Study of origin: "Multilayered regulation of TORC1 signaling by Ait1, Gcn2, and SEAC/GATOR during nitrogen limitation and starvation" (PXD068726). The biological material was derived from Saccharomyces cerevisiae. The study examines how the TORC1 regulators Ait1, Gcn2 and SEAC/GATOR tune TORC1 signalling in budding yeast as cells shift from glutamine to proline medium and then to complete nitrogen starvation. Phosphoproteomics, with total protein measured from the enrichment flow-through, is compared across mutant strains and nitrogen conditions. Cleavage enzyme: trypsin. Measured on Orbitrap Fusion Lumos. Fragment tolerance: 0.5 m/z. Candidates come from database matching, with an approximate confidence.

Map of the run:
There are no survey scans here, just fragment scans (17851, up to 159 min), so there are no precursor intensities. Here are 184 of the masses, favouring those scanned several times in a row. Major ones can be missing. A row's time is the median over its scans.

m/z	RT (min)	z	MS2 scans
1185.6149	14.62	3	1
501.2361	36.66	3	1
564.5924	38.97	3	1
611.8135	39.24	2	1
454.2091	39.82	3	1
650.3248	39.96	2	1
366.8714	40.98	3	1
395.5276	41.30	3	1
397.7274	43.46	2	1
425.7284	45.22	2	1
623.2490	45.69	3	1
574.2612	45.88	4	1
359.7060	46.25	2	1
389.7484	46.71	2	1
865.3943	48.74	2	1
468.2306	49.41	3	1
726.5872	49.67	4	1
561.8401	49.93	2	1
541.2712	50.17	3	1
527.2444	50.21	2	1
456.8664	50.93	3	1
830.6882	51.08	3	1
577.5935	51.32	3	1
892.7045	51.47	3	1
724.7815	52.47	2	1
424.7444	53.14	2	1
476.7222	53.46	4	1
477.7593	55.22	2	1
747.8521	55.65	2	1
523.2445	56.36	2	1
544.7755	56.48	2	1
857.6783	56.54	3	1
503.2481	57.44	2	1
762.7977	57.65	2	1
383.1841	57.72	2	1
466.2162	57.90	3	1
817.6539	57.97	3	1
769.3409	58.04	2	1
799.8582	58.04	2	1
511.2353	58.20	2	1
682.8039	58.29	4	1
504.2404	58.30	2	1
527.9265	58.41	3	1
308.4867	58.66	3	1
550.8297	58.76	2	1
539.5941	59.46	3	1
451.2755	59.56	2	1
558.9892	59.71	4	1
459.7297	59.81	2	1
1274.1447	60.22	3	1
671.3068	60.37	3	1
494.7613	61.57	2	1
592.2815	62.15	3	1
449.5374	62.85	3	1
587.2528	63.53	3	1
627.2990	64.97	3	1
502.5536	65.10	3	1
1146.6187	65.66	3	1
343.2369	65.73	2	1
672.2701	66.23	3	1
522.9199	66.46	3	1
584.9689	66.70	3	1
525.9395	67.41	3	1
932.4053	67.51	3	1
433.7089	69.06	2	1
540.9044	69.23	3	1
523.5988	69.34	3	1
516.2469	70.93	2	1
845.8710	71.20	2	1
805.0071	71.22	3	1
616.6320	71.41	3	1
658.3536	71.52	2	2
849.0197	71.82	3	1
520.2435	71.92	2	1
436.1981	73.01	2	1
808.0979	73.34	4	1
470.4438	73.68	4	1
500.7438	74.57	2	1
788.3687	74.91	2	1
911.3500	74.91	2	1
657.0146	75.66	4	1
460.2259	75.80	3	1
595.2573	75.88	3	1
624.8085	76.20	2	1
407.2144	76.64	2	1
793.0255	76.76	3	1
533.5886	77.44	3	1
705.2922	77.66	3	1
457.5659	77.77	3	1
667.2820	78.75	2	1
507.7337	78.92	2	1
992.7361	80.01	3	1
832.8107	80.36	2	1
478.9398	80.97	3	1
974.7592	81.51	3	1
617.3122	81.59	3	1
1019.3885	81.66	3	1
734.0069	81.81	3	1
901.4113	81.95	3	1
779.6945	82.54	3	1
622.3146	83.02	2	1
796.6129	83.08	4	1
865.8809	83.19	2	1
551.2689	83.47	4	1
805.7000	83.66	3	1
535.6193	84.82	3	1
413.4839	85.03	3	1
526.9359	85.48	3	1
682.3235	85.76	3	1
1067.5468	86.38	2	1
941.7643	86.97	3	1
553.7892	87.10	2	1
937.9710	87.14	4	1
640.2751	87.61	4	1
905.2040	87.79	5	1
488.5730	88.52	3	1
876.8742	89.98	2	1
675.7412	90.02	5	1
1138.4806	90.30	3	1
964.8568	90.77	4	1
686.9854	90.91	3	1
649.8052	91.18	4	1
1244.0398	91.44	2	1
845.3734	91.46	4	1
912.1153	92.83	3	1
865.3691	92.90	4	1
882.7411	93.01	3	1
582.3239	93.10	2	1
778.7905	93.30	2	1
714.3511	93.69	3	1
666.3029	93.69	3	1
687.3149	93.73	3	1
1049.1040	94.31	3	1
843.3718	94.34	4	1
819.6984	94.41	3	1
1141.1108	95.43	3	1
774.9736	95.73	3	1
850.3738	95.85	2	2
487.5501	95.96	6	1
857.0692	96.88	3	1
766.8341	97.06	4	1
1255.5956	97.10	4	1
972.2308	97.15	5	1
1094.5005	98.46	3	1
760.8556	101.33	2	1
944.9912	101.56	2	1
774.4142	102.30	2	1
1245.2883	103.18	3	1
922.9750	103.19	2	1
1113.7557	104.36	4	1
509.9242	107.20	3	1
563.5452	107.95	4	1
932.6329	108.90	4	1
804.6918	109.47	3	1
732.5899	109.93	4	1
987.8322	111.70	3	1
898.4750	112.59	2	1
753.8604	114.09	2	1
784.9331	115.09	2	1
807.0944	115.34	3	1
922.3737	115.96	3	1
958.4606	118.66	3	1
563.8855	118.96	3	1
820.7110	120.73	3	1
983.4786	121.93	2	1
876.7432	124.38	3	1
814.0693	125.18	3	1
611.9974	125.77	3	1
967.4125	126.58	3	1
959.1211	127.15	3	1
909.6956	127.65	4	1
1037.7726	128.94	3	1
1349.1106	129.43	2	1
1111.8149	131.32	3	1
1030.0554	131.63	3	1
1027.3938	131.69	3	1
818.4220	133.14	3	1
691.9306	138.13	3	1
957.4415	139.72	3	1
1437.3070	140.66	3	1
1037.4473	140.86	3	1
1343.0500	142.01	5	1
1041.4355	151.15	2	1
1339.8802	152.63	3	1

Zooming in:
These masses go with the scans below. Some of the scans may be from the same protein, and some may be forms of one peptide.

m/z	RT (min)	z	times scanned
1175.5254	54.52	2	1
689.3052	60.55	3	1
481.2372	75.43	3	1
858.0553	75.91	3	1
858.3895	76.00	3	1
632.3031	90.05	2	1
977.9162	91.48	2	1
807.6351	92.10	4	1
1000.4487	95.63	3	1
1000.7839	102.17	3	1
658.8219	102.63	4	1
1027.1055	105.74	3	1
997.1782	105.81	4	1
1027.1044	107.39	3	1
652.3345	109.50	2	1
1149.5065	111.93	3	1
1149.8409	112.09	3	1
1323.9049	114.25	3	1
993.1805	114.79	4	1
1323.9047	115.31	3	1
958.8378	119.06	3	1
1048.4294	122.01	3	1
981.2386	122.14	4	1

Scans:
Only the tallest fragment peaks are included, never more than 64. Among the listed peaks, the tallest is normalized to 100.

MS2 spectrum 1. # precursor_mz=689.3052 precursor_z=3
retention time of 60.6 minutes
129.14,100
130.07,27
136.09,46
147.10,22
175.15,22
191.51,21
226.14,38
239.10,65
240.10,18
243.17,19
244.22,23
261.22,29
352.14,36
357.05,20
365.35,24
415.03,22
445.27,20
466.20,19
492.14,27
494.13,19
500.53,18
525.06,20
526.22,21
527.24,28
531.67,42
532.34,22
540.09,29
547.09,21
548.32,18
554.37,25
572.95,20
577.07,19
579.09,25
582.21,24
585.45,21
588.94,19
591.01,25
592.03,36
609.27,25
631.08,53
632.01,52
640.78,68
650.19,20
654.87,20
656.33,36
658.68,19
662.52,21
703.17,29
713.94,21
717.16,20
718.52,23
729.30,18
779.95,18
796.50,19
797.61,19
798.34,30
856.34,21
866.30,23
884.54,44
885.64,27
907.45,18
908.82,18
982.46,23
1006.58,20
Peak annotations:
* 175.15 = y1
* 631.08 = y5
* 798.34 = y6
* 982.46 = y8
* 492.14 = y8++
* 239.10 = b2
* 352.14 = b3
* 466.20 = b4
* 718.52 = b12++
* 609.27 = b5-NH3
Peptide candidates:
#1 THINC(cam)SQDKPSS(ph)PLMDR - moderate
#2 THINC(cam)SQDKPS(ph)SPLMDR - very low
Source protein: Serine/threonine-protein kinase ELM1 (ELM1, P32801)

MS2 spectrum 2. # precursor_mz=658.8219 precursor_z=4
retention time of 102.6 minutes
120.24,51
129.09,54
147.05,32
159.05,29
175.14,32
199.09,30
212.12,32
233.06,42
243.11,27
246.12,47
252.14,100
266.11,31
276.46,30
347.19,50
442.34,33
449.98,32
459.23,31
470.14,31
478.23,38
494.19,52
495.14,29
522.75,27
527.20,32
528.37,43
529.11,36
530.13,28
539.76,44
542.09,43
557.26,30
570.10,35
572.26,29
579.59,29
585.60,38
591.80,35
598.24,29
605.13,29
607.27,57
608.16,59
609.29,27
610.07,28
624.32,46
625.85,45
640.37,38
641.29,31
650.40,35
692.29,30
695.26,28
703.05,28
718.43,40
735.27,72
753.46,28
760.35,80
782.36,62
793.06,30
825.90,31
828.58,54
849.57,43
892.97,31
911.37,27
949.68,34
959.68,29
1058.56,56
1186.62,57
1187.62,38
Peak annotations:
* 175.14 = y1
* 246.12 = y2
* 347.19 = y3
* 494.19 = y4
* 608.16 = y5
* 695.26 = y6
* 782.36 = y7
* 911.37 = y8
* 1058.56 = y9
* 1186.62 = y10
* 793.06 = y13++
* 529.11 = y13+++
* 828.58 = y14++
* 892.97 = y15++
* 949.68 = y16++
* 478.23 = b4
* 607.27 = b5
* 735.27 = b6
* 598.24 = b10++
* 120.24 = imm(F)
* 609.29 = y5 isotope
* 1187.62 = y10 isotope
Peptide candidates:
#1 KFTTEQLEAFNHQFESSNFTAR - very high
Source protein: Diphosphomevalonate decarboxylase (MVD1, P32377)

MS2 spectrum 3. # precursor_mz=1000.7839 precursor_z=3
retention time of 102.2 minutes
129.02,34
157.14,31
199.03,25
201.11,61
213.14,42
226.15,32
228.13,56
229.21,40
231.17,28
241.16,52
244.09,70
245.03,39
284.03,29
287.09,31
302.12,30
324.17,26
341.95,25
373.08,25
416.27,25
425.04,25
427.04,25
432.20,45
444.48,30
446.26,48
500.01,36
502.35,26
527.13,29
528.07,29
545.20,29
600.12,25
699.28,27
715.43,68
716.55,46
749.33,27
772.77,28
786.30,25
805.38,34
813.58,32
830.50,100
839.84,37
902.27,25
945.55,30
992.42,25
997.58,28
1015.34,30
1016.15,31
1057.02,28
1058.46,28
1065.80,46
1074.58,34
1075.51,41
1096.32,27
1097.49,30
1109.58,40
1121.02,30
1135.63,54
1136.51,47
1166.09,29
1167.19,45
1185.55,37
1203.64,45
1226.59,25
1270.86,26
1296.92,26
Peak annotations:
* 446.26 = y4
* 228.13 = b2
* 528.07 = b5
* 997.58 = b9
* 1096.32 = b10
* 1058.46 = b19++
* 157.14 = y1-H2O
* 786.30 = y8-H3PO4
* 129.02 = a1
* 699.28 = b13++ or y7-H3PO4
Peptide candidates:
#1 RADQGPQDEVEATQM(ox)NDLTSAIS(ph)PSSR with an M+1 precursor - moderate
Source protein: General amino acid permease AGP1 (AGP1, P25376), if the peptide is right

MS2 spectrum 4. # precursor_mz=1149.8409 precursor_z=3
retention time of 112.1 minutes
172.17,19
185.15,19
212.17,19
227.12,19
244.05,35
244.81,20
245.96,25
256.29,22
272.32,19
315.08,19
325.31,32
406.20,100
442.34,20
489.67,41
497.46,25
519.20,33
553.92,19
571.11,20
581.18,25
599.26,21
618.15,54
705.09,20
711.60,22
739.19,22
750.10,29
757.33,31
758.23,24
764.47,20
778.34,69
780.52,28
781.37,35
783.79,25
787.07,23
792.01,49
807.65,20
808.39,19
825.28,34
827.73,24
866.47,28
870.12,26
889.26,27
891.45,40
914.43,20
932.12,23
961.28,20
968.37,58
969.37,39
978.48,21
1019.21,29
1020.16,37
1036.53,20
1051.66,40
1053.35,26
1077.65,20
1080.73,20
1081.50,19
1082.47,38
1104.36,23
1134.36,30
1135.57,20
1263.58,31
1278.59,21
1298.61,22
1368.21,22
Peak annotations:
* 245.96 = y2
* 406.20 = y3
* 519.20 = y4
* 618.15 = y5
* 778.34 = y6
* 891.45 = y7
* 1020.16 = y8
* 1134.36 = y9
* 1263.58 = y10
* 1082.47 = y18++
* 757.33 = b7
* 968.37 = b9
* 1278.59 = b23++
* 969.37 = b9 isotope
Peptide candidates:
#1 KNNLSAEPNLTTS(ph)SADDTDEENELC(cam)VIC(cam)AR with an M+1 precursor - very low
#2 KNNLSAEPNLTTSS(ph)ADDTDEENELC(cam)VIC(cam)AR with an M+1 precursor - very low
#3 KNNLSAEPNLTTSSADDT(ph)DEENELC(cam)VIC(cam)AR with an M+1 precursor - very low
#4 KNNLSAEPNLT(ph)TSSADDTDEENELC(cam)VIC(cam)AR with an M+1 precursor - very low
Source protein: E3 ubiquitin-protein ligase HEL2 (HEL2, Q05580)

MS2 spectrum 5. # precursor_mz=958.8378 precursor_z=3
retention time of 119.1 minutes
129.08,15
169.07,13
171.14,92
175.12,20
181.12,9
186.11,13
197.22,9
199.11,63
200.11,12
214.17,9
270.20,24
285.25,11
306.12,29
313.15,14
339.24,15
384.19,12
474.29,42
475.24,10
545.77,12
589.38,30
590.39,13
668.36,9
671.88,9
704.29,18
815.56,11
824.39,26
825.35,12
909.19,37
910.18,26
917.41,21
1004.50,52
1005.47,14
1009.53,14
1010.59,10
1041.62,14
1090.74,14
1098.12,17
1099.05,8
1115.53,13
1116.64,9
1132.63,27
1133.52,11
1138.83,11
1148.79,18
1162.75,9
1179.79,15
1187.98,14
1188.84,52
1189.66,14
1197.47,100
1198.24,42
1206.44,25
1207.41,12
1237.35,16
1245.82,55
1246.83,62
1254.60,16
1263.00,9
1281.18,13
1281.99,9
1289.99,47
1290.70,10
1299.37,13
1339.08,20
Peak annotations:
* 175.12 = y1
* 474.29 = y4
* 589.38 = y5
* 704.29 = y6
* 917.41 = y8
* 1004.50 = y9
* 1132.63 = y10
* 1090.74 = y19++
* 1197.47 = y21++
* 199.11 = b2
* 270.20 = b3
* 384.19 = b4
* 815.56 = b15++
* 1115.53 = y10-NH3
* 1041.62 = y19-H3PO4++
* 1098.12 = y20-H3PO4++
* 1148.79 = y21-H3PO4++
* 1188.84 = y21-H2O++
* 1289.99 = y24-H3PO4++
* 181.12 = b2-H2O
* 171.14 = a2
* 1339.08 = y24++ or y25-H3PO4++
* 475.24 = y4 isotope
* 590.39 = y5 isotope
* 1005.47 = y9 isotope
* 1116.64 = y10-NH3 isotope
* 1133.52 = y10 isotope
Peptide candidates:
#1 VVANPTLSLRSS(ph)PVQLQSNVDDSVLR - moderate
#2 VVANPTLSLRS(ph)SPVQLQSNVDDSVLR - very low
#3 VVANPTLS(ph)LRSSPVQLQSNVDDSVLR - very low
Source protein: Cytokinesis protein 2 (HOF1, Q05080)

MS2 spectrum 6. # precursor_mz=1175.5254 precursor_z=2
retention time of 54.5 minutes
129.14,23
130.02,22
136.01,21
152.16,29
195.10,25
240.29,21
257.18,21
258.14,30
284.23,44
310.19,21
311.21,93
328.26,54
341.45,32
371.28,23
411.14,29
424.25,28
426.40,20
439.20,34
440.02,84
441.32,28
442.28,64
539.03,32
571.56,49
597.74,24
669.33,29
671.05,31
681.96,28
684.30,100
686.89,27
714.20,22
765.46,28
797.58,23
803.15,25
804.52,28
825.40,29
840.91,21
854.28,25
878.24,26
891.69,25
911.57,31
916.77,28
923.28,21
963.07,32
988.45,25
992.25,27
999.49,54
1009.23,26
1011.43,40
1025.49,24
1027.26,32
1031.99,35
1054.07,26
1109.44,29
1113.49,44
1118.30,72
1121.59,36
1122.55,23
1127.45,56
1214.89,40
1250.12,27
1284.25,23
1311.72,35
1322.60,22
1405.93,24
Peak annotations:
* 284.23 = y2
* 341.45 = y3
* 442.28 = y4
* 684.30 = y7
* 797.58 = y8
* 911.57 = y9
* 1113.49 = y11
* 328.26 = b3
* 129.14 = y1-H2O
* 424.25 = y4-H2O
* 1311.72 = y13-H3PO4
* 963.07 = y18-H3PO4++
* 1027.26 = y19-H3PO4++
* 310.19 = b3-H2O
* 311.21 = b3-NH3
* 439.20 = b4-H2O
Peptide candidates:
#1 QAQELEKNES(ph)SDNIGANTGHK - high
#2 QAQELEKNESS(ph)DNIGANTGHK - very low
Source protein: General amino acid permease AGP1 (AGP1, P25376)

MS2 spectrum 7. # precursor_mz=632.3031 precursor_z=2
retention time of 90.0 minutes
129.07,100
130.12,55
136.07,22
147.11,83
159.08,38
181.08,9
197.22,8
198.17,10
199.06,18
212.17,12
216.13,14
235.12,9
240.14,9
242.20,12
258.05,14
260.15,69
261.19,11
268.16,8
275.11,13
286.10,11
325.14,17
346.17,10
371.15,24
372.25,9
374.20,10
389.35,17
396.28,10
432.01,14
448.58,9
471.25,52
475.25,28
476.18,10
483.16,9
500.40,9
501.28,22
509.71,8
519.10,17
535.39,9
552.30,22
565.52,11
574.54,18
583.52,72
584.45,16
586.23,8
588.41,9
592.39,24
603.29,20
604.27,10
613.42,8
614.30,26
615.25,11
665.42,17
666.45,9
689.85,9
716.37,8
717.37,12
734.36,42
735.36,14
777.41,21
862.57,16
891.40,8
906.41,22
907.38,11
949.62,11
Peak annotations:
* 147.11 = y1
* 260.15 = y2
* 389.35 = y3
* 552.30 = y4
* 665.42 = y5
* 129.07 = y1-H2O
* 242.20 = y2-H2O
* 734.36 = y6-H3PO4
* 862.57 = y7-H3PO4
* 949.62 = y8-H3PO4
* 199.06 = b2-H2O
* 286.10 = b3-H2O
* 501.28 = b5-H3PO4
* 614.30 = b6-H3PO4
* 777.41 = b7-H3PO4
* 906.41 = b8-H3PO4
* 583.52 = p-H3PO4++
* 136.07 = imm(Y)
* 615.25 = b6-H3PO4 isotope
* 666.45 = y5 isotope
* 735.36 = y6-H3PO4 isotope
* 907.38 = b8-H3PO4 isotope
Peptide candidates:
#1 (ac)-SSSKS(ph)LYELK - high
Source protein: General amino acid permease AGP1 (AGP1, P25376)

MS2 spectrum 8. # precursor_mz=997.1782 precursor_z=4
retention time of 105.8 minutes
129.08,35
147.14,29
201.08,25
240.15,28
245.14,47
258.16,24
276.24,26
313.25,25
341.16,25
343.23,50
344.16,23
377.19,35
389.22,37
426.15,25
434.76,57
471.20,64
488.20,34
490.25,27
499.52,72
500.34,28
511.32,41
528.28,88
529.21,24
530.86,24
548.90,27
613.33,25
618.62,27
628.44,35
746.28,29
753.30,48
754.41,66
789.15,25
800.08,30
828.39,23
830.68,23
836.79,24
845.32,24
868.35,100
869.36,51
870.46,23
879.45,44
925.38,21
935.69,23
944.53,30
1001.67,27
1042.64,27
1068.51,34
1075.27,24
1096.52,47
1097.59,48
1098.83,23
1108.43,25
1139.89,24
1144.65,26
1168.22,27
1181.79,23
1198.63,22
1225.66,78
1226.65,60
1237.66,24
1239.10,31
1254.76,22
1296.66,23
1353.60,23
Peak annotations:
* 147.14 = y1
* 276.24 = y2
* 389.22 = y3
* 845.32 = y7
* 1001.67 = y8
* 343.23 = b3
* 471.20 = b4
* 528.28 = b5
* 313.25 = b6++
* 753.30 = b7
* 377.19 = b7++
* 868.35 = b8
* 434.76 = b8++
* 499.52 = b9++
* 1096.52 = b10
* 548.90 = b10++
* 1225.66 = b11
* 613.33 = b11++
* 836.79 = b15++
* 258.16 = y2-H2O
* 828.39 = y7-NH3
* 1068.51 = a10
* 129.08 = a1 or y1-H2O
* 1237.66 = b32+++ or y10-H3PO4
* 1296.66 = b12 or y22-H3PO4++
* 529.21 = b5 isotope
* 869.36 = b8 isotope
* 1226.65 = b11 isotope
Peptide candidates:
#1 RADQGPQDEVEATQM(ox)NDLTSAIS(ph)PS(ph)S(ph)RQAQELEK - very low
#2 RADQGPQDEVEATQM(ox)NDLTS(ph)AIS(ph)PSS(ph)RQAQELEK - very low
#3 RADQGPQDEVEATQM(ox)NDLTS(ph)AIS(ph)PS(ph)SRQAQELEK - very low
#4 RADQGPQDEVEATQM(ox)NDLT(ph)SAIS(ph)PSS(ph)RQAQELEK - very low
Source protein: General amino acid permease AGP1 (AGP1, P25376), if the peptide is right

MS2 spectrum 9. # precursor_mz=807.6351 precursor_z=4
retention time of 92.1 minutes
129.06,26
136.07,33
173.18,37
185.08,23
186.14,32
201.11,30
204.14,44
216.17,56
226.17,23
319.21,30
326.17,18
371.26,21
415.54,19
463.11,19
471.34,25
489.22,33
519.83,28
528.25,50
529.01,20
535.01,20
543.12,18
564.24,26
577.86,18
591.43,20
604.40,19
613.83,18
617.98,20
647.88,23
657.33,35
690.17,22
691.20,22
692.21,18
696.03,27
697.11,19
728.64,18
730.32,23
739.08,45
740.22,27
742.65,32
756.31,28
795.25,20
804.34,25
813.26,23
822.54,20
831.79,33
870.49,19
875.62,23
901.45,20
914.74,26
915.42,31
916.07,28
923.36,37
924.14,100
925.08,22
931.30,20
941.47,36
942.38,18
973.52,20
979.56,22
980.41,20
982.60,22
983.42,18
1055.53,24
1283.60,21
Peak annotations:
* 204.14 = y2
* 319.21 = y3
* 489.22 = y5
* 604.40 = y6
* 804.34 = y8
* 647.88 = y12++
* 979.56 = y27+++
* 543.12 = b4
* 657.33 = b5
* 756.31 = b6
* 813.26 = b7
* 941.47 = b8
* 1055.53 = b9
* 528.25 = b9++
* 577.86 = b10++
* 1283.60 = b11
* 129.06 = y1-H2O
* 186.14 = y2-H2O
* 739.08 = y14-H2O++
* 471.34 = b8++ or y5-H2O
* 924.14 = b16++ or y18-H3PO4++
* 136.07 = imm(Y)
* 942.38 = b8 isotope
Peptide candidates:
#1 YQNHNVGQNVEPS(ph)SVLSPQHQISN(deam)GLDGK - low
#2 YQNHNVGQNVEPSSVLS(ph)PQHQISNGLDGK with an M+1 precursor - very low
#3 YQNHNVGQNVEPSS(ph)VLSPQHQISNGLDGK with an M+1 precursor - very low
Source protein: Zinc-regulated protein 8 (ZRG8, P40021)

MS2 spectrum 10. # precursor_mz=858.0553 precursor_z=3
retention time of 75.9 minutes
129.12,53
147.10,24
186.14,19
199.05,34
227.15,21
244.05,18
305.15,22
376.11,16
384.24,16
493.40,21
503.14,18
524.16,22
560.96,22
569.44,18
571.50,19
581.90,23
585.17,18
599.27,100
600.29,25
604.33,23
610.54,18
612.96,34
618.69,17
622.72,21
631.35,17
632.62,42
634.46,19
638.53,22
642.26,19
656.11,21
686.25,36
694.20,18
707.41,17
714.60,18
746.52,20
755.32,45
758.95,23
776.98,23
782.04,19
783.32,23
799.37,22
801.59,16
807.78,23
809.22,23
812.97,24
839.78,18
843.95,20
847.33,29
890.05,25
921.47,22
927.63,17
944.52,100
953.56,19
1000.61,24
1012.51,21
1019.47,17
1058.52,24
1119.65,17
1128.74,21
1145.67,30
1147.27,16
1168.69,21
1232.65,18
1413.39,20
Peak annotations:
* 147.10 = y1
* 199.05 = y3++
* 631.35 = y5
* 847.33 = y7
* 944.52 = y8
* 1058.52 = y9
* 1145.67 = y10
* 1232.65 = y11
* 599.27 = b5
* 686.25 = b6
* 714.60 = b13++
* 755.32 = b7-H3PO4
* 1019.47 = b9-H2O
* 129.12 = a1 or y1-H2O
* 600.29 = b5 isotope
Peptide candidates:
#1 RNQSLSS(ph)PSESSSSNPTDFSHIK - moderate
#2 RNQSLSSPS(ph)ESSSSNPTDFSHIK - very low
Source protein: Cytokinesis protein 2 (HOF1, Q05080)

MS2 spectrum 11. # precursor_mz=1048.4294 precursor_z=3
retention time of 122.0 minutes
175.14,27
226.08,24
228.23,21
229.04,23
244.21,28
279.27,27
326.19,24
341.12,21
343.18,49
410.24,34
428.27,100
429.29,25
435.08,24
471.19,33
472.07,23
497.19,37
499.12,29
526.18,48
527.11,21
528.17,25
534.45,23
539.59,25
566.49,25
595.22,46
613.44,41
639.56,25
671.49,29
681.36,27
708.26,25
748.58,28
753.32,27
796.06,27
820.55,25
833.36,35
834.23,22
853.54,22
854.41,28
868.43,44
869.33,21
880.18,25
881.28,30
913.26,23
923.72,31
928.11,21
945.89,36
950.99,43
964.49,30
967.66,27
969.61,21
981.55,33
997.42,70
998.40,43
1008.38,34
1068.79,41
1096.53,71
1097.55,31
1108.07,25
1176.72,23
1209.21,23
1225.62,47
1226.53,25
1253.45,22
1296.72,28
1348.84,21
Peak annotations:
* 175.14 = y1
* 526.18 = y4
* 964.49 = y8
* 228.23 = b2
* 343.18 = b3
* 471.19 = b4
* 528.17 = b5
* 753.32 = b7
* 868.43 = b8
* 997.42 = b9
* 1096.53 = b10
* 1225.62 = b11
* 613.44 = b11++
* 1296.72 = b12
* 244.21 = y2-H3PO4
* 428.27 = y4-H3PO4
* 595.22 = y5-H3PO4
* 708.26 = y6-H3PO4
* 326.19 = b3-NH3
* 527.11 = y4 isotope
* 869.33 = b8 isotope
* 998.40 = b9 isotope
* 1097.55 = b10 isotope
* 1226.53 = b11 isotope
Peptide candidates:
#1 RADQGPQDEVEATQMNDLT(ph)SAIS(ph)PSS(ph)R - very low
#2 RADQGPQDEVEATQMNDLTS(ph)AIS(ph)PSS(ph)R - very low
#3 RADQGPQDEVEAT(ph)QMNDLTSAIS(ph)PSS(ph)R - very low
#4 RADQGPQDEVEATQMNDLT(ph)SAIS(ph)PS(ph)SR - very low
Source protein: General amino acid permease AGP1 (AGP1, P25376)

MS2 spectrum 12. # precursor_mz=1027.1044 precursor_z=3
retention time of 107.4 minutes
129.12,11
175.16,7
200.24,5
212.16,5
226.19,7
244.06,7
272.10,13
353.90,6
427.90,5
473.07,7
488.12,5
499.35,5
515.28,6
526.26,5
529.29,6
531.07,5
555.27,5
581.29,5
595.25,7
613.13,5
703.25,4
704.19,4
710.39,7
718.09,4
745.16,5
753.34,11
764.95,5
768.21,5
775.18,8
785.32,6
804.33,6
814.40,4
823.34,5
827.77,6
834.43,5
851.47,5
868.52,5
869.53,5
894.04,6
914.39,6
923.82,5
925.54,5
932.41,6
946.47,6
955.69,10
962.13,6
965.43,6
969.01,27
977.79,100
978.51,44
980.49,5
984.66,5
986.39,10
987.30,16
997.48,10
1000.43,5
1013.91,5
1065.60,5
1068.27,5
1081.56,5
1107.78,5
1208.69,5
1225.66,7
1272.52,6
Peak annotations:
* 175.16 = y1
* 526.26 = y4
* 1065.60 = y9
* 753.34 = b7
* 868.52 = b8
* 997.48 = b9
* 1225.66 = b11
* 894.04 = b16++
* 244.06 = y2-H3PO4
* 595.25 = y5-H3PO4
* 946.47 = y8-H2O
* 851.47 = b8-NH3
* 980.49 = b9-NH3
* 129.12 = a1
* 200.24 = a2
Peptide candidates:
#1 RADQGPQDEVEATQM(ox)NDLTSAIS(ph)PSS(ph)R - very low
#2 RADQGPQDEVEATQM(ox)NDLTS(ph)AISPSS(ph)R - very low
#3 RADQGPQDEVEATQM(ox)NDLTSAIS(ph)PS(ph)SR - very low
#4 RADQGPQDEVEATQM(ox)NDLTS(ph)AISPS(ph)SR - very low
Source protein: General amino acid permease AGP1 (AGP1, P25376), if the peptide is right

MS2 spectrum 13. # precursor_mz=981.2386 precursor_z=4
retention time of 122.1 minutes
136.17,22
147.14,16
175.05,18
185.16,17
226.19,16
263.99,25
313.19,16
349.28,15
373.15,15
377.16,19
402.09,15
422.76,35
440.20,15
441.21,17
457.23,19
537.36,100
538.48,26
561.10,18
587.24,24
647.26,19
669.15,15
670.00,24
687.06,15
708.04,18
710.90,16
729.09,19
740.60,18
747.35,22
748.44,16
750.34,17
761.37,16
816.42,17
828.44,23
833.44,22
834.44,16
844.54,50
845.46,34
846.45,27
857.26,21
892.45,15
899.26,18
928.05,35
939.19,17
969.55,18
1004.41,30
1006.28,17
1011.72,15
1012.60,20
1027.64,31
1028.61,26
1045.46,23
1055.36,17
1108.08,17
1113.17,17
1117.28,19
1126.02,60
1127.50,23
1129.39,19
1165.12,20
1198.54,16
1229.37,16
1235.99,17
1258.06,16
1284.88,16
Peak annotations:
* 175.05 = y1
* 440.20 = y4
* 537.36 = y5
* 747.35 = y7
* 844.54 = y8
* 422.76 = y8++
* 1011.72 = y9
* 587.24 = b5
* 969.55 = b17++
* 1126.02 = b20++
* 1258.06 = b22++
* 1027.64 = y10-H3PO4
* 457.23 = b4-NH3 or y9-H3PO4++
* 136.17 = imm(Y)
* 538.48 = y5 isotope
* 845.46 = y8 isotope
Peptide candidates:
#1 TPFQLIDSSHSQQPHYASPQYTAVLNS(ph)PPLPPPAR - very low
#2 TPFQLIDSSHSQQPHYAS(ph)PQYTAVLNSPPLPPPAR - very low
#3 TPFQLIDS(ph)SHSQQPHYASPQYTAVLNSPPLPPPAR - very low
#4 TPFQLIDSS(ph)HSQQPHYASPQYTAVLNSPPLPPPAR - very low
Source protein: Zinc-regulated protein 8 (ZRG8, P40021), if the peptide is right

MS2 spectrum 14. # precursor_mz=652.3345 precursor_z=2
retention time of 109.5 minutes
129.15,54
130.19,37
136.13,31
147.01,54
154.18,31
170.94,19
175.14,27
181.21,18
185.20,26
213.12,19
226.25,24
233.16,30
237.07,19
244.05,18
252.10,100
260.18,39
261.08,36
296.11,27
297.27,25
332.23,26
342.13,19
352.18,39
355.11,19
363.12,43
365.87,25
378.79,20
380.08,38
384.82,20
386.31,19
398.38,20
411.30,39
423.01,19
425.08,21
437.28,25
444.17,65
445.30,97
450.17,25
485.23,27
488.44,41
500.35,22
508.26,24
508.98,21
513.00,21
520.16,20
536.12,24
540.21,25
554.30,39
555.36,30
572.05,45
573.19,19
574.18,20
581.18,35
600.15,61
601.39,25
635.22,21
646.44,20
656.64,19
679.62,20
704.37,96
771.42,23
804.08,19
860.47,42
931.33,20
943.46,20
Peak annotations:
* 147.01 = y1
* 260.18 = y2
* 646.44 = b6
* 352.18 = b7++
* 129.15 = y1-H2O
* 355.11 = b3-H2O
* 931.33 = b9 or y9
Peptide candidates:
#1 KEDDASGNNLLK - moderate
Source protein: U3 small nucleolar RNA-associated protein 20 (UTP20, P35194), if the peptide is right

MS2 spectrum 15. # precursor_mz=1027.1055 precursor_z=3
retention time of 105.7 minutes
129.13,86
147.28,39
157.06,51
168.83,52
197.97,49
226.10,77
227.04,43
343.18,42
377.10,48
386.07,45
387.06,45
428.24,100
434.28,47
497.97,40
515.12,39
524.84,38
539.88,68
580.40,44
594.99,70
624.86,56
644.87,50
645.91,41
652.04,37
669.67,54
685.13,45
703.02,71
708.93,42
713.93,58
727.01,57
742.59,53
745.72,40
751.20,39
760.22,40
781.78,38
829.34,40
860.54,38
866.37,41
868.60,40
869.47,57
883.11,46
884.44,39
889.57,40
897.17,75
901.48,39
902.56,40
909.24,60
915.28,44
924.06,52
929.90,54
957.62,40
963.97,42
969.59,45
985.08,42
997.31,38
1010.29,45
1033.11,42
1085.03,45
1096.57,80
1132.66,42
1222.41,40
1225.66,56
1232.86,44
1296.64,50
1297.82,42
Peak annotations:
* 343.18 = b3
* 1096.57 = b10
* 1225.66 = b11
* 1296.64 = b12
* 428.24 = y4-H3PO4
* 866.37 = y8-H3PO4
* 129.13 = a1
* 1297.82 = b12 isotope
Peptide candidates:
#1 RADQGPQDEVEATQM(ox)NDLTSAIS(ph)PS(ph)SR - very low
#2 RADQGPQDEVEATQM(ox)NDLTSAIS(ph)PSS(ph)R - very low
#3 RADQGPQDEVEATQM(ox)NDLTS(ph)AISPS(ph)SR - very low
#4 RADQGPQDEVEATQM(ox)NDLTS(ph)AISPSS(ph)R - very low
Source protein: General amino acid permease AGP1 (AGP1, P25376), if the peptide is right

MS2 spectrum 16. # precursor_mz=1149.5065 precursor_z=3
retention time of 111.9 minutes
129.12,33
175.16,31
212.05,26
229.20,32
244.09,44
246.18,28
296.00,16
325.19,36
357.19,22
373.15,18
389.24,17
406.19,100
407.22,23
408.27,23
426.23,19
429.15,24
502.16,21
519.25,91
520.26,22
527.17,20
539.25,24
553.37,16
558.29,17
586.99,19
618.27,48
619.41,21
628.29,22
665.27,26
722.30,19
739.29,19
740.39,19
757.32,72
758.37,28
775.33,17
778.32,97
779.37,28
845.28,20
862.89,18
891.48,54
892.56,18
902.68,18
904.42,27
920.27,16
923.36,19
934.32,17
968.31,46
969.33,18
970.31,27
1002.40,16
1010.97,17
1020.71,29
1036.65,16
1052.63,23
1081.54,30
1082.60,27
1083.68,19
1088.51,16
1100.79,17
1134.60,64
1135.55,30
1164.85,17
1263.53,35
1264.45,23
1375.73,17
Peak annotations:
* 175.16 = y1
* 246.18 = y2
* 406.19 = y3
* 519.25 = y4
* 618.27 = y5
* 778.32 = y6
* 891.48 = y7
* 1134.60 = y9
* 1263.53 = y10
* 357.19 = b3
* 628.29 = b6
* 757.32 = b7
* 1081.54 = b10
* 970.31 = b18++
* 1002.40 = y8-H2O
* 539.25 = b5-H2O
* 740.39 = b7-NH3
* 920.27 = y15++ or b17++
* 407.22 = y3 isotope
* 520.26 = y4 isotope
* 619.41 = y5 isotope
* 758.37 = b7 isotope
* 779.37 = y6 isotope
* 892.56 = y7 isotope
* 1135.55 = y9 isotope
* 1264.45 = y10 isotope
Peptide candidates:
#1 KNNLSAEPNLTTS(ph)SADDTDEENELC(cam)VIC(cam)AR - very low
#2 KNNLSAEPNLTTSS(ph)ADDTDEENELC(cam)VIC(cam)AR - very low
#3 KNNLSAEPNLTTSSADDT(ph)DEENELC(cam)VIC(cam)AR - very low
#4 KNNLSAEPNLTT(ph)SSADDTDEENELC(cam)VIC(cam)AR - very low
Source protein: E3 ubiquitin-protein ligase HEL2 (HEL2, Q05580)

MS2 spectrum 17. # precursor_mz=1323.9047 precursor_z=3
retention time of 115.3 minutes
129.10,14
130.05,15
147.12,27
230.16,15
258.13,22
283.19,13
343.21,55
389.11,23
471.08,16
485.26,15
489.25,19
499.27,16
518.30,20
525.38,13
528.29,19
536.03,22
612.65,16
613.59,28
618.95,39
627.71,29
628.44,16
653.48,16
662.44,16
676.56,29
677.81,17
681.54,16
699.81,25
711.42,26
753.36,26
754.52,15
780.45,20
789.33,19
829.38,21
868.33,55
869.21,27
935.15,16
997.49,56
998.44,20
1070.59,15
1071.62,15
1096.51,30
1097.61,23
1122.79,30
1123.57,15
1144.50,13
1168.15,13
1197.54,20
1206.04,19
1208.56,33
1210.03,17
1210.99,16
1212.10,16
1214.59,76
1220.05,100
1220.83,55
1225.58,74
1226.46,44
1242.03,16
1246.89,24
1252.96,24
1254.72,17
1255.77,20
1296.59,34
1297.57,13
Peak annotations:
* 147.12 = y1
* 389.11 = y3
* 518.30 = y4
* 789.33 = y20+++
* 1210.03 = y31+++
* 343.21 = b3
* 528.29 = b5
* 753.36 = b7
* 868.33 = b8
* 997.49 = b9
* 499.27 = b9++
* 1096.51 = b10
* 1225.58 = b11
* 1296.59 = b12
* 130.05 = y1-NH3
* 258.13 = y2-H2O
* 1070.59 = y9-H3PO4
* 1254.72 = y11-H3PO4
* 711.42 = y12-H3PO4++
* 1208.56 = b11-NH3
* 1197.54 = a11
* 129.10 = a1 or y1-H2O
* 869.21 = b8 isotope
* 998.44 = b9 isotope
* 1097.61 = b10 isotope
* 1226.46 = b11 isotope
* 1297.57 = b12 isotope
Peptide candidates:
#1 RADQGPQDEVEAT(ph)QMNDLTSAIS(ph)PSS(ph)RQAQELEK - very low
#2 RADQGPQDEVEATQMNDLTS(ph)AIS(ph)PSS(ph)RQAQELEK - very low
#3 RADQGPQDEVEAT(ph)QMNDLTSAIS(ph)PS(ph)SRQAQELEK - very low
#4 RADQGPQDEVEATQMNDLTS(ph)AIS(ph)PS(ph)SRQAQELEK - very low
Source protein: General amino acid permease AGP1 (AGP1, P25376), if the peptide is right

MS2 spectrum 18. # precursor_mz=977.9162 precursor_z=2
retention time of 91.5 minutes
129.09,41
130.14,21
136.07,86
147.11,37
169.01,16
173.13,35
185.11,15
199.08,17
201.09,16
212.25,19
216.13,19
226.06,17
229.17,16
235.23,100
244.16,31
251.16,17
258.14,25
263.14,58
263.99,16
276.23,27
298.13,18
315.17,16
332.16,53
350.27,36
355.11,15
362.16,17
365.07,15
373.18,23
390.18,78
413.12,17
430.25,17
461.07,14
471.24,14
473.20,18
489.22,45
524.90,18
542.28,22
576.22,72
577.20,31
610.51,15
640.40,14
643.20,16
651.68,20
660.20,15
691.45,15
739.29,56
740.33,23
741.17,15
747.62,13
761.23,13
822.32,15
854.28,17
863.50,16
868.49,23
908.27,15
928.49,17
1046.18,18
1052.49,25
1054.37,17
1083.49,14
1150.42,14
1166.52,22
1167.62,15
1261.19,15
Peak annotations:
* 147.11 = y1
* 276.23 = y2
* 390.18 = y3
* 489.22 = y4
* 576.22 = y5
* 739.29 = y6
* 868.49 = y7
* 1150.42 = y9
* 928.49 = y15++
* 263.14 = b2
* 350.27 = b3
* 691.45 = b6
* 129.09 = y1-H2O
* 258.14 = y2-H2O
* 373.18 = y3-NH3
* 471.24 = y4-H2O
* 1052.49 = y9-H3PO4
* 1166.52 = y10-H3PO4
* 332.16 = b3-H2O
* 235.23 = a2
* 136.07 = imm(Y)
* 740.33 = y6 isotope
* 1167.62 = y10-H3PO4 isotope
Peptide candidates:
#1 VYSLNNNS(ph)DEYSVNEK - very high
Source protein: Zinc-regulated protein 8 (ZRG8, P40021)

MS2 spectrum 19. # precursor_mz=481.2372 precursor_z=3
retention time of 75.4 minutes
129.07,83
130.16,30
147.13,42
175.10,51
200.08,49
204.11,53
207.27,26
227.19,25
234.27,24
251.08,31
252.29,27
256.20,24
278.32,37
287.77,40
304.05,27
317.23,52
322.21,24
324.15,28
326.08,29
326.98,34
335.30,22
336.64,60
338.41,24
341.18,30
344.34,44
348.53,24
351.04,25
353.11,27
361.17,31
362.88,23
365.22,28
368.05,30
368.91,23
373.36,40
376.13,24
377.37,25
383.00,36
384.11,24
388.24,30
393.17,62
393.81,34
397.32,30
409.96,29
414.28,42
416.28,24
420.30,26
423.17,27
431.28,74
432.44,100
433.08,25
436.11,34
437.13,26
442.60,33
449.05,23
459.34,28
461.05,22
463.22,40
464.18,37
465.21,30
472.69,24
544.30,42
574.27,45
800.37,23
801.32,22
Peak annotations:
* 147.13 = y1
* 204.11 = y2
* 317.23 = y3
* 431.28 = y4
* 544.30 = y5
* 251.08 = b2
* 278.32 = b4++
* 393.17 = b6++
* 129.07 = y1-H2O
* 344.34 = b6-H3PO4++
* 800.37 = b7-H3PO4
Peptide candidates:
#1 IHS(ph)HDDIINLGK - very high
Source protein: Zinc-regulated protein 8 (ZRG8, P40021)

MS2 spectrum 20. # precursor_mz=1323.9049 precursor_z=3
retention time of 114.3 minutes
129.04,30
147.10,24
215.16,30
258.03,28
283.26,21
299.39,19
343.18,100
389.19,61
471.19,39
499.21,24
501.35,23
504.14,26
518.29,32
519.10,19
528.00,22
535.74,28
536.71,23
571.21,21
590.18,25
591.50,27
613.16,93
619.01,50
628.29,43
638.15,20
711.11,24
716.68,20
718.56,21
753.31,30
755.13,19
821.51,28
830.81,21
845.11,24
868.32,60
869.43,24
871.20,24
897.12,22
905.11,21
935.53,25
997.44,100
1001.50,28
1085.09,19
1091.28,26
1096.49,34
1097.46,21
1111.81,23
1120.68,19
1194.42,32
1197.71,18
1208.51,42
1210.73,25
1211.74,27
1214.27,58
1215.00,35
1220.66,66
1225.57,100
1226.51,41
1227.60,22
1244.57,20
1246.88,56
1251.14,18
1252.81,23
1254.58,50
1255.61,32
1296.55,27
Peak annotations:
* 147.10 = y1
* 389.19 = y3
* 518.29 = y4
* 1001.50 = y8
* 343.18 = b3
* 471.19 = b4
* 753.31 = b7
* 868.32 = b8
* 997.44 = b9
* 499.21 = b9++
* 1096.49 = b10
* 1225.57 = b11
* 613.16 = b11++
* 1296.55 = b12
* 1194.42 = b31+++
* 535.74 = y9-H3PO4++
* 1254.58 = y11-H3PO4
* 1208.51 = b11-NH3
* 1120.68 = b21-H3PO4++
* 129.04 = a1 or y1-H2O
* 1085.09 = b20-H3PO4++ or b28+++
* 869.43 = b8 isotope
* 1097.46 = b10 isotope
* 1226.51 = b11 isotope
Peptide candidates:
#1 RADQGPQDEVEATQMNDLTS(ph)AIS(ph)PSS(ph)RQAQELEK - very low
#2 RADQGPQDEVEAT(ph)QMNDLTSAIS(ph)PSS(ph)RQAQELEK - very low
#3 RADQGPQDEVEATQMNDLT(ph)SAIS(ph)PSS(ph)RQAQELEK - very low
#4 RADQGPQDEVEATQMNDLTSAIS(ph)PS(ph)S(ph)RQAQELEK - very low
Source protein: General amino acid permease AGP1 (AGP1, P25376), if the peptide is right

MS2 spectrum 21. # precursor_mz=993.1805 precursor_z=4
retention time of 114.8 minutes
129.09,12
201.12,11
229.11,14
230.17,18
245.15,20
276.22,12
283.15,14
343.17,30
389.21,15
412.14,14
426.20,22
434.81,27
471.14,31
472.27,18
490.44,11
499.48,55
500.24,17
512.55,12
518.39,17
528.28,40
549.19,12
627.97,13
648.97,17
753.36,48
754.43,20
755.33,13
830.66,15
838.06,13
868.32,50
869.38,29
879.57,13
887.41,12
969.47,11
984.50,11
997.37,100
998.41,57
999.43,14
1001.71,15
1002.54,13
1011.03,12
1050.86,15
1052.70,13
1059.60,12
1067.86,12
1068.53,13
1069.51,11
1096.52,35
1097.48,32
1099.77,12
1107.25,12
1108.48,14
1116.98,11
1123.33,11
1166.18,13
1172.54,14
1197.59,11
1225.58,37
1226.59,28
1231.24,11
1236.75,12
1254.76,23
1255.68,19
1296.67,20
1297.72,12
Peak annotations:
* 276.22 = y2
* 389.21 = y3
* 518.39 = y4
* 1001.71 = y8
* 343.17 = b3
* 471.14 = b4
* 528.28 = b5
* 753.36 = b7
* 868.32 = b8
* 434.81 = b8++
* 997.37 = b9
* 499.48 = b9++
* 1096.52 = b10
* 1225.58 = b11
* 1296.67 = b12
* 648.97 = b12++
* 1050.86 = b19++
* 984.50 = y8-NH3
* 1254.76 = y11-H3PO4
* 1108.48 = y19-H3PO4++
* 1068.53 = a10
* 1197.59 = a11
* 129.09 = a1 or y1-H2O
* 754.43 = b7 isotope
* 869.38 = b8 isotope
* 998.41 = b9 isotope
* 1226.59 = b11 isotope
* 1297.72 = b12 isotope
Peptide candidates:
#1 RADQGPQDEVEATQMNDLTS(ph)AIS(ph)PSS(ph)RQAQELEK - very low
#2 RADQGPQDEVEATQMNDLTS(ph)AIS(ph)PS(ph)SRQAQELEK - very low
#3 RADQGPQDEVEAT(ph)QMNDLTSAIS(ph)PSS(ph)RQAQELEK - very low
#4 RADQGPQDEVEATQMNDLT(ph)SAIS(ph)PSS(ph)RQAQELEK - very low
Source protein: General amino acid permease AGP1 (AGP1, P25376), if the peptide is right

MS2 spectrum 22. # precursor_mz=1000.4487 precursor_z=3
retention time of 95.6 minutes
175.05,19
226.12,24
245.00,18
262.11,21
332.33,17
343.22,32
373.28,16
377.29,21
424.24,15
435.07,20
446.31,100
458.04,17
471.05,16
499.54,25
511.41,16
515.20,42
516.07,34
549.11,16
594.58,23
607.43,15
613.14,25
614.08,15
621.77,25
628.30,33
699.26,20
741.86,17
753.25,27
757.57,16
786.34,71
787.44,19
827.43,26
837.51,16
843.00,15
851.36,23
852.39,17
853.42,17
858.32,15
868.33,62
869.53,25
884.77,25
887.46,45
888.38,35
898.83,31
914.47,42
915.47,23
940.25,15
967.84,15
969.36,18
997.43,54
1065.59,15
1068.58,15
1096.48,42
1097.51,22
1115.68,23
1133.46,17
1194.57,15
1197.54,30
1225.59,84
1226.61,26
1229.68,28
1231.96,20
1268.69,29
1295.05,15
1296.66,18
Peak annotations:
* 175.05 = y1
* 262.11 = y2
* 446.31 = y4
* 613.14 = y5
* 343.22 = b3
* 471.05 = b4
* 377.29 = b7++
* 868.33 = b8
* 997.43 = b9
* 499.54 = b9++
* 1096.48 = b10
* 1225.59 = b11
* 1296.66 = b12
* 515.20 = y5-H3PO4
* 628.30 = y6-H3PO4
* 786.34 = y8-H3PO4
* 887.46 = y9-H3PO4
* 1229.68 = y12-H3PO4
* 851.36 = b8-NH3
* 1197.54 = a11
* 607.43 = y11++ or b6-H2O
* 699.26 = b13++ or y7-H3PO4
* 1268.69 = b23-H2O++ or a12
* 967.84 = p-H3PO4+++
* 787.44 = y8-H3PO4 isotope
* 1097.51 = b10 isotope
* 1226.61 = b11 isotope
Peptide candidates:
#1 RADQGPQDEVEATQM(ox)NDLTSAIS(ph)PSSR - very high
Source protein: General amino acid permease AGP1 (AGP1, P25376)

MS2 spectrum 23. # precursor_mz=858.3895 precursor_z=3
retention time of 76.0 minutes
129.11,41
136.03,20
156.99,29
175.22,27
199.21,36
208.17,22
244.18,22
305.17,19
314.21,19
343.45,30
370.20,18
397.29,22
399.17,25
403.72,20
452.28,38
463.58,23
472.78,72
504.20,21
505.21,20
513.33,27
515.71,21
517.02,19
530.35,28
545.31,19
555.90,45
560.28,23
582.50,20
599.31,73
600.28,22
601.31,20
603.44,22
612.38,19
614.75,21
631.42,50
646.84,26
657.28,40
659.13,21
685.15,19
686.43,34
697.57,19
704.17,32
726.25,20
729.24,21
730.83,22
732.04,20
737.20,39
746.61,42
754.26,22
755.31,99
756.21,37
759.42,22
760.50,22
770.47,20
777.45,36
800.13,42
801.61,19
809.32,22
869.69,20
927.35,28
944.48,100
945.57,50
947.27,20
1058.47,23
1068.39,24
Peak annotations:
* 397.29 = y3
* 199.21 = y3++
* 631.42 = y5
* 746.61 = y6
* 944.48 = y8
* 472.78 = y8++
* 1058.47 = y9
* 704.17 = y13++
* 136.03 = b2++
* 399.17 = b3
* 599.31 = b5
* 686.43 = b6
* 755.31 = b7-H3PO4
* 129.11 = a1 or y1-H2O
* 600.28 = b5 isotope
* 756.21 = b7-H3PO4 isotope
* 945.57 = y8 isotope
Peptide candidates:
#1 RNQSLSS(ph)PSESSSSNPTDFSHIK with an M+1 precursor - low
#2 RNQSLSSPS(ph)ESSSSNPTDFSHIK with an M+1 precursor - very low
#3 RNQSLSSPSES(ph)SSSNPTDFSHIK with an M+1 precursor - very low
#4 RNQSLSSPSESSSS(ph)NPTDFSHIK with an M+1 precursor - very low
Source protein: Cytokinesis protein 2 (HOF1, Q05080), if the peptide is right

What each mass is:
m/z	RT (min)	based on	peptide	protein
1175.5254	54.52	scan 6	QAQELEKNES(ph)SDNIGANTGHK (site uncertain)	AGP1
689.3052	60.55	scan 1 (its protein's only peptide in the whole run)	THINC(cam)SQDKPSS(ph)PLMDR (site uncertain)	ELM1 (rests on one peptide)
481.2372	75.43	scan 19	IHS(ph)HDDIINLGK	ZRG8
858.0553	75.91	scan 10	RNQSLSS(ph)PSESSSSNPTDFSHIK (site uncertain)	HOF1
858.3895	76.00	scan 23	RNQSLSS(ph)PSESSSSNPTDFSHIK with an M+1 precursor (uncertain)	HOF1, if the peptide is right
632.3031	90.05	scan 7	(ac)-SSSKS(ph)LYELK	AGP1
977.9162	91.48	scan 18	VYSLNNNS(ph)DEYSVNEK	ZRG8
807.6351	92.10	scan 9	YQNHNVGQNVEPS(ph)SVLSPQHQISN(deam)GLDGK (modification uncertain)	ZRG8
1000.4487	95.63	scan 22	RADQGPQDEVEATQM(ox)NDLTSAIS(ph)PSSR	AGP1
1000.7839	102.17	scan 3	RADQGPQDEVEATQM(ox)NDLTSAIS(ph)PSSR with an M+1 precursor (uncertain)	AGP1, if the peptide is right
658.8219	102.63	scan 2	KFTTEQLEAFNHQFESSNFTAR	MVD1
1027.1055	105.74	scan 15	RADQGPQDEVEATQM(ox)NDLTSAIS(ph)PS(ph)SR (only a guess)	AGP1, if the peptide is right
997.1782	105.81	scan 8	RADQGPQDEVEATQM(ox)NDLTSAIS(ph)PS(ph)S(ph)RQAQELEK (only a guess)	AGP1, if the peptide is right
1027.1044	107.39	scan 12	RADQGPQDEVEATQM(ox)NDLTSAIS(ph)PSS(ph)R (only a guess)	AGP1, if the peptide is right
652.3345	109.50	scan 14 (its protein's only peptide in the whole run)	KEDDASGNNLLK (uncertain)	UTP20, if the peptide is right (rests on one peptide)
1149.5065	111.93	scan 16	KNNLSAEPNLTTS(ph)SADDTDEENELC(cam)VIC(cam)AR (site uncertain)	HEL2
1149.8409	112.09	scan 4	KNNLSAEPNLTTS(ph)SADDTDEENELC(cam)VIC(cam)AR with an M+1 precursor (site uncertain)	HEL2
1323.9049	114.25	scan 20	RADQGPQDEVEATQMNDLTS(ph)AIS(ph)PSS(ph)RQAQELEK (only a guess)	AGP1, if the peptide is right
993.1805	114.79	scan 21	RADQGPQDEVEATQMNDLTS(ph)AIS(ph)PSS(ph)RQAQELEK (only a guess)	AGP1, if the peptide is right
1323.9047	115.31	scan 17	RADQGPQDEVEAT(ph)QMNDLTSAIS(ph)PSS(ph)RQAQELEK (only a guess)	AGP1, if the peptide is right
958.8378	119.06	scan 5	VVANPTLSLRSS(ph)PVQLQSNVDDSVLR (site uncertain)	HOF1
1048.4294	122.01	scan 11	RADQGPQDEVEATQMNDLT(ph)SAIS(ph)PSS(ph)R (site uncertain)	AGP1
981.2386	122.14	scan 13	TPFQLIDSSHSQQPHYASPQYTAVLNS(ph)PPLPPPAR (only a guess)	ZRG8, if the peptide is right

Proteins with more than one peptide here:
- Scans 5 and 10: 2 peptides of Cytokinesis protein 2 (HOF1, Q05080). These scans cover residues 359-384 and 418-440 of its 669 residues. Scan 23 may belong here too.
- Scans 6, 7, 11 and 22: 3 peptides of General amino acid permease AGP1 (AGP1, P25376). These scans cover residues 2-11 and 65-112 of its 633 residues. Scans 3, 8, 12, 15, 17, 20 and 21 may belong here too.
- Scans 9, 18 and 19: 3 peptides of Zinc-regulated protein 8 (ZRG8, P40021). These scans cover residues 273-284, 396-411 and 997-1025 of its 1076 residues. Scan 13 may belong here too.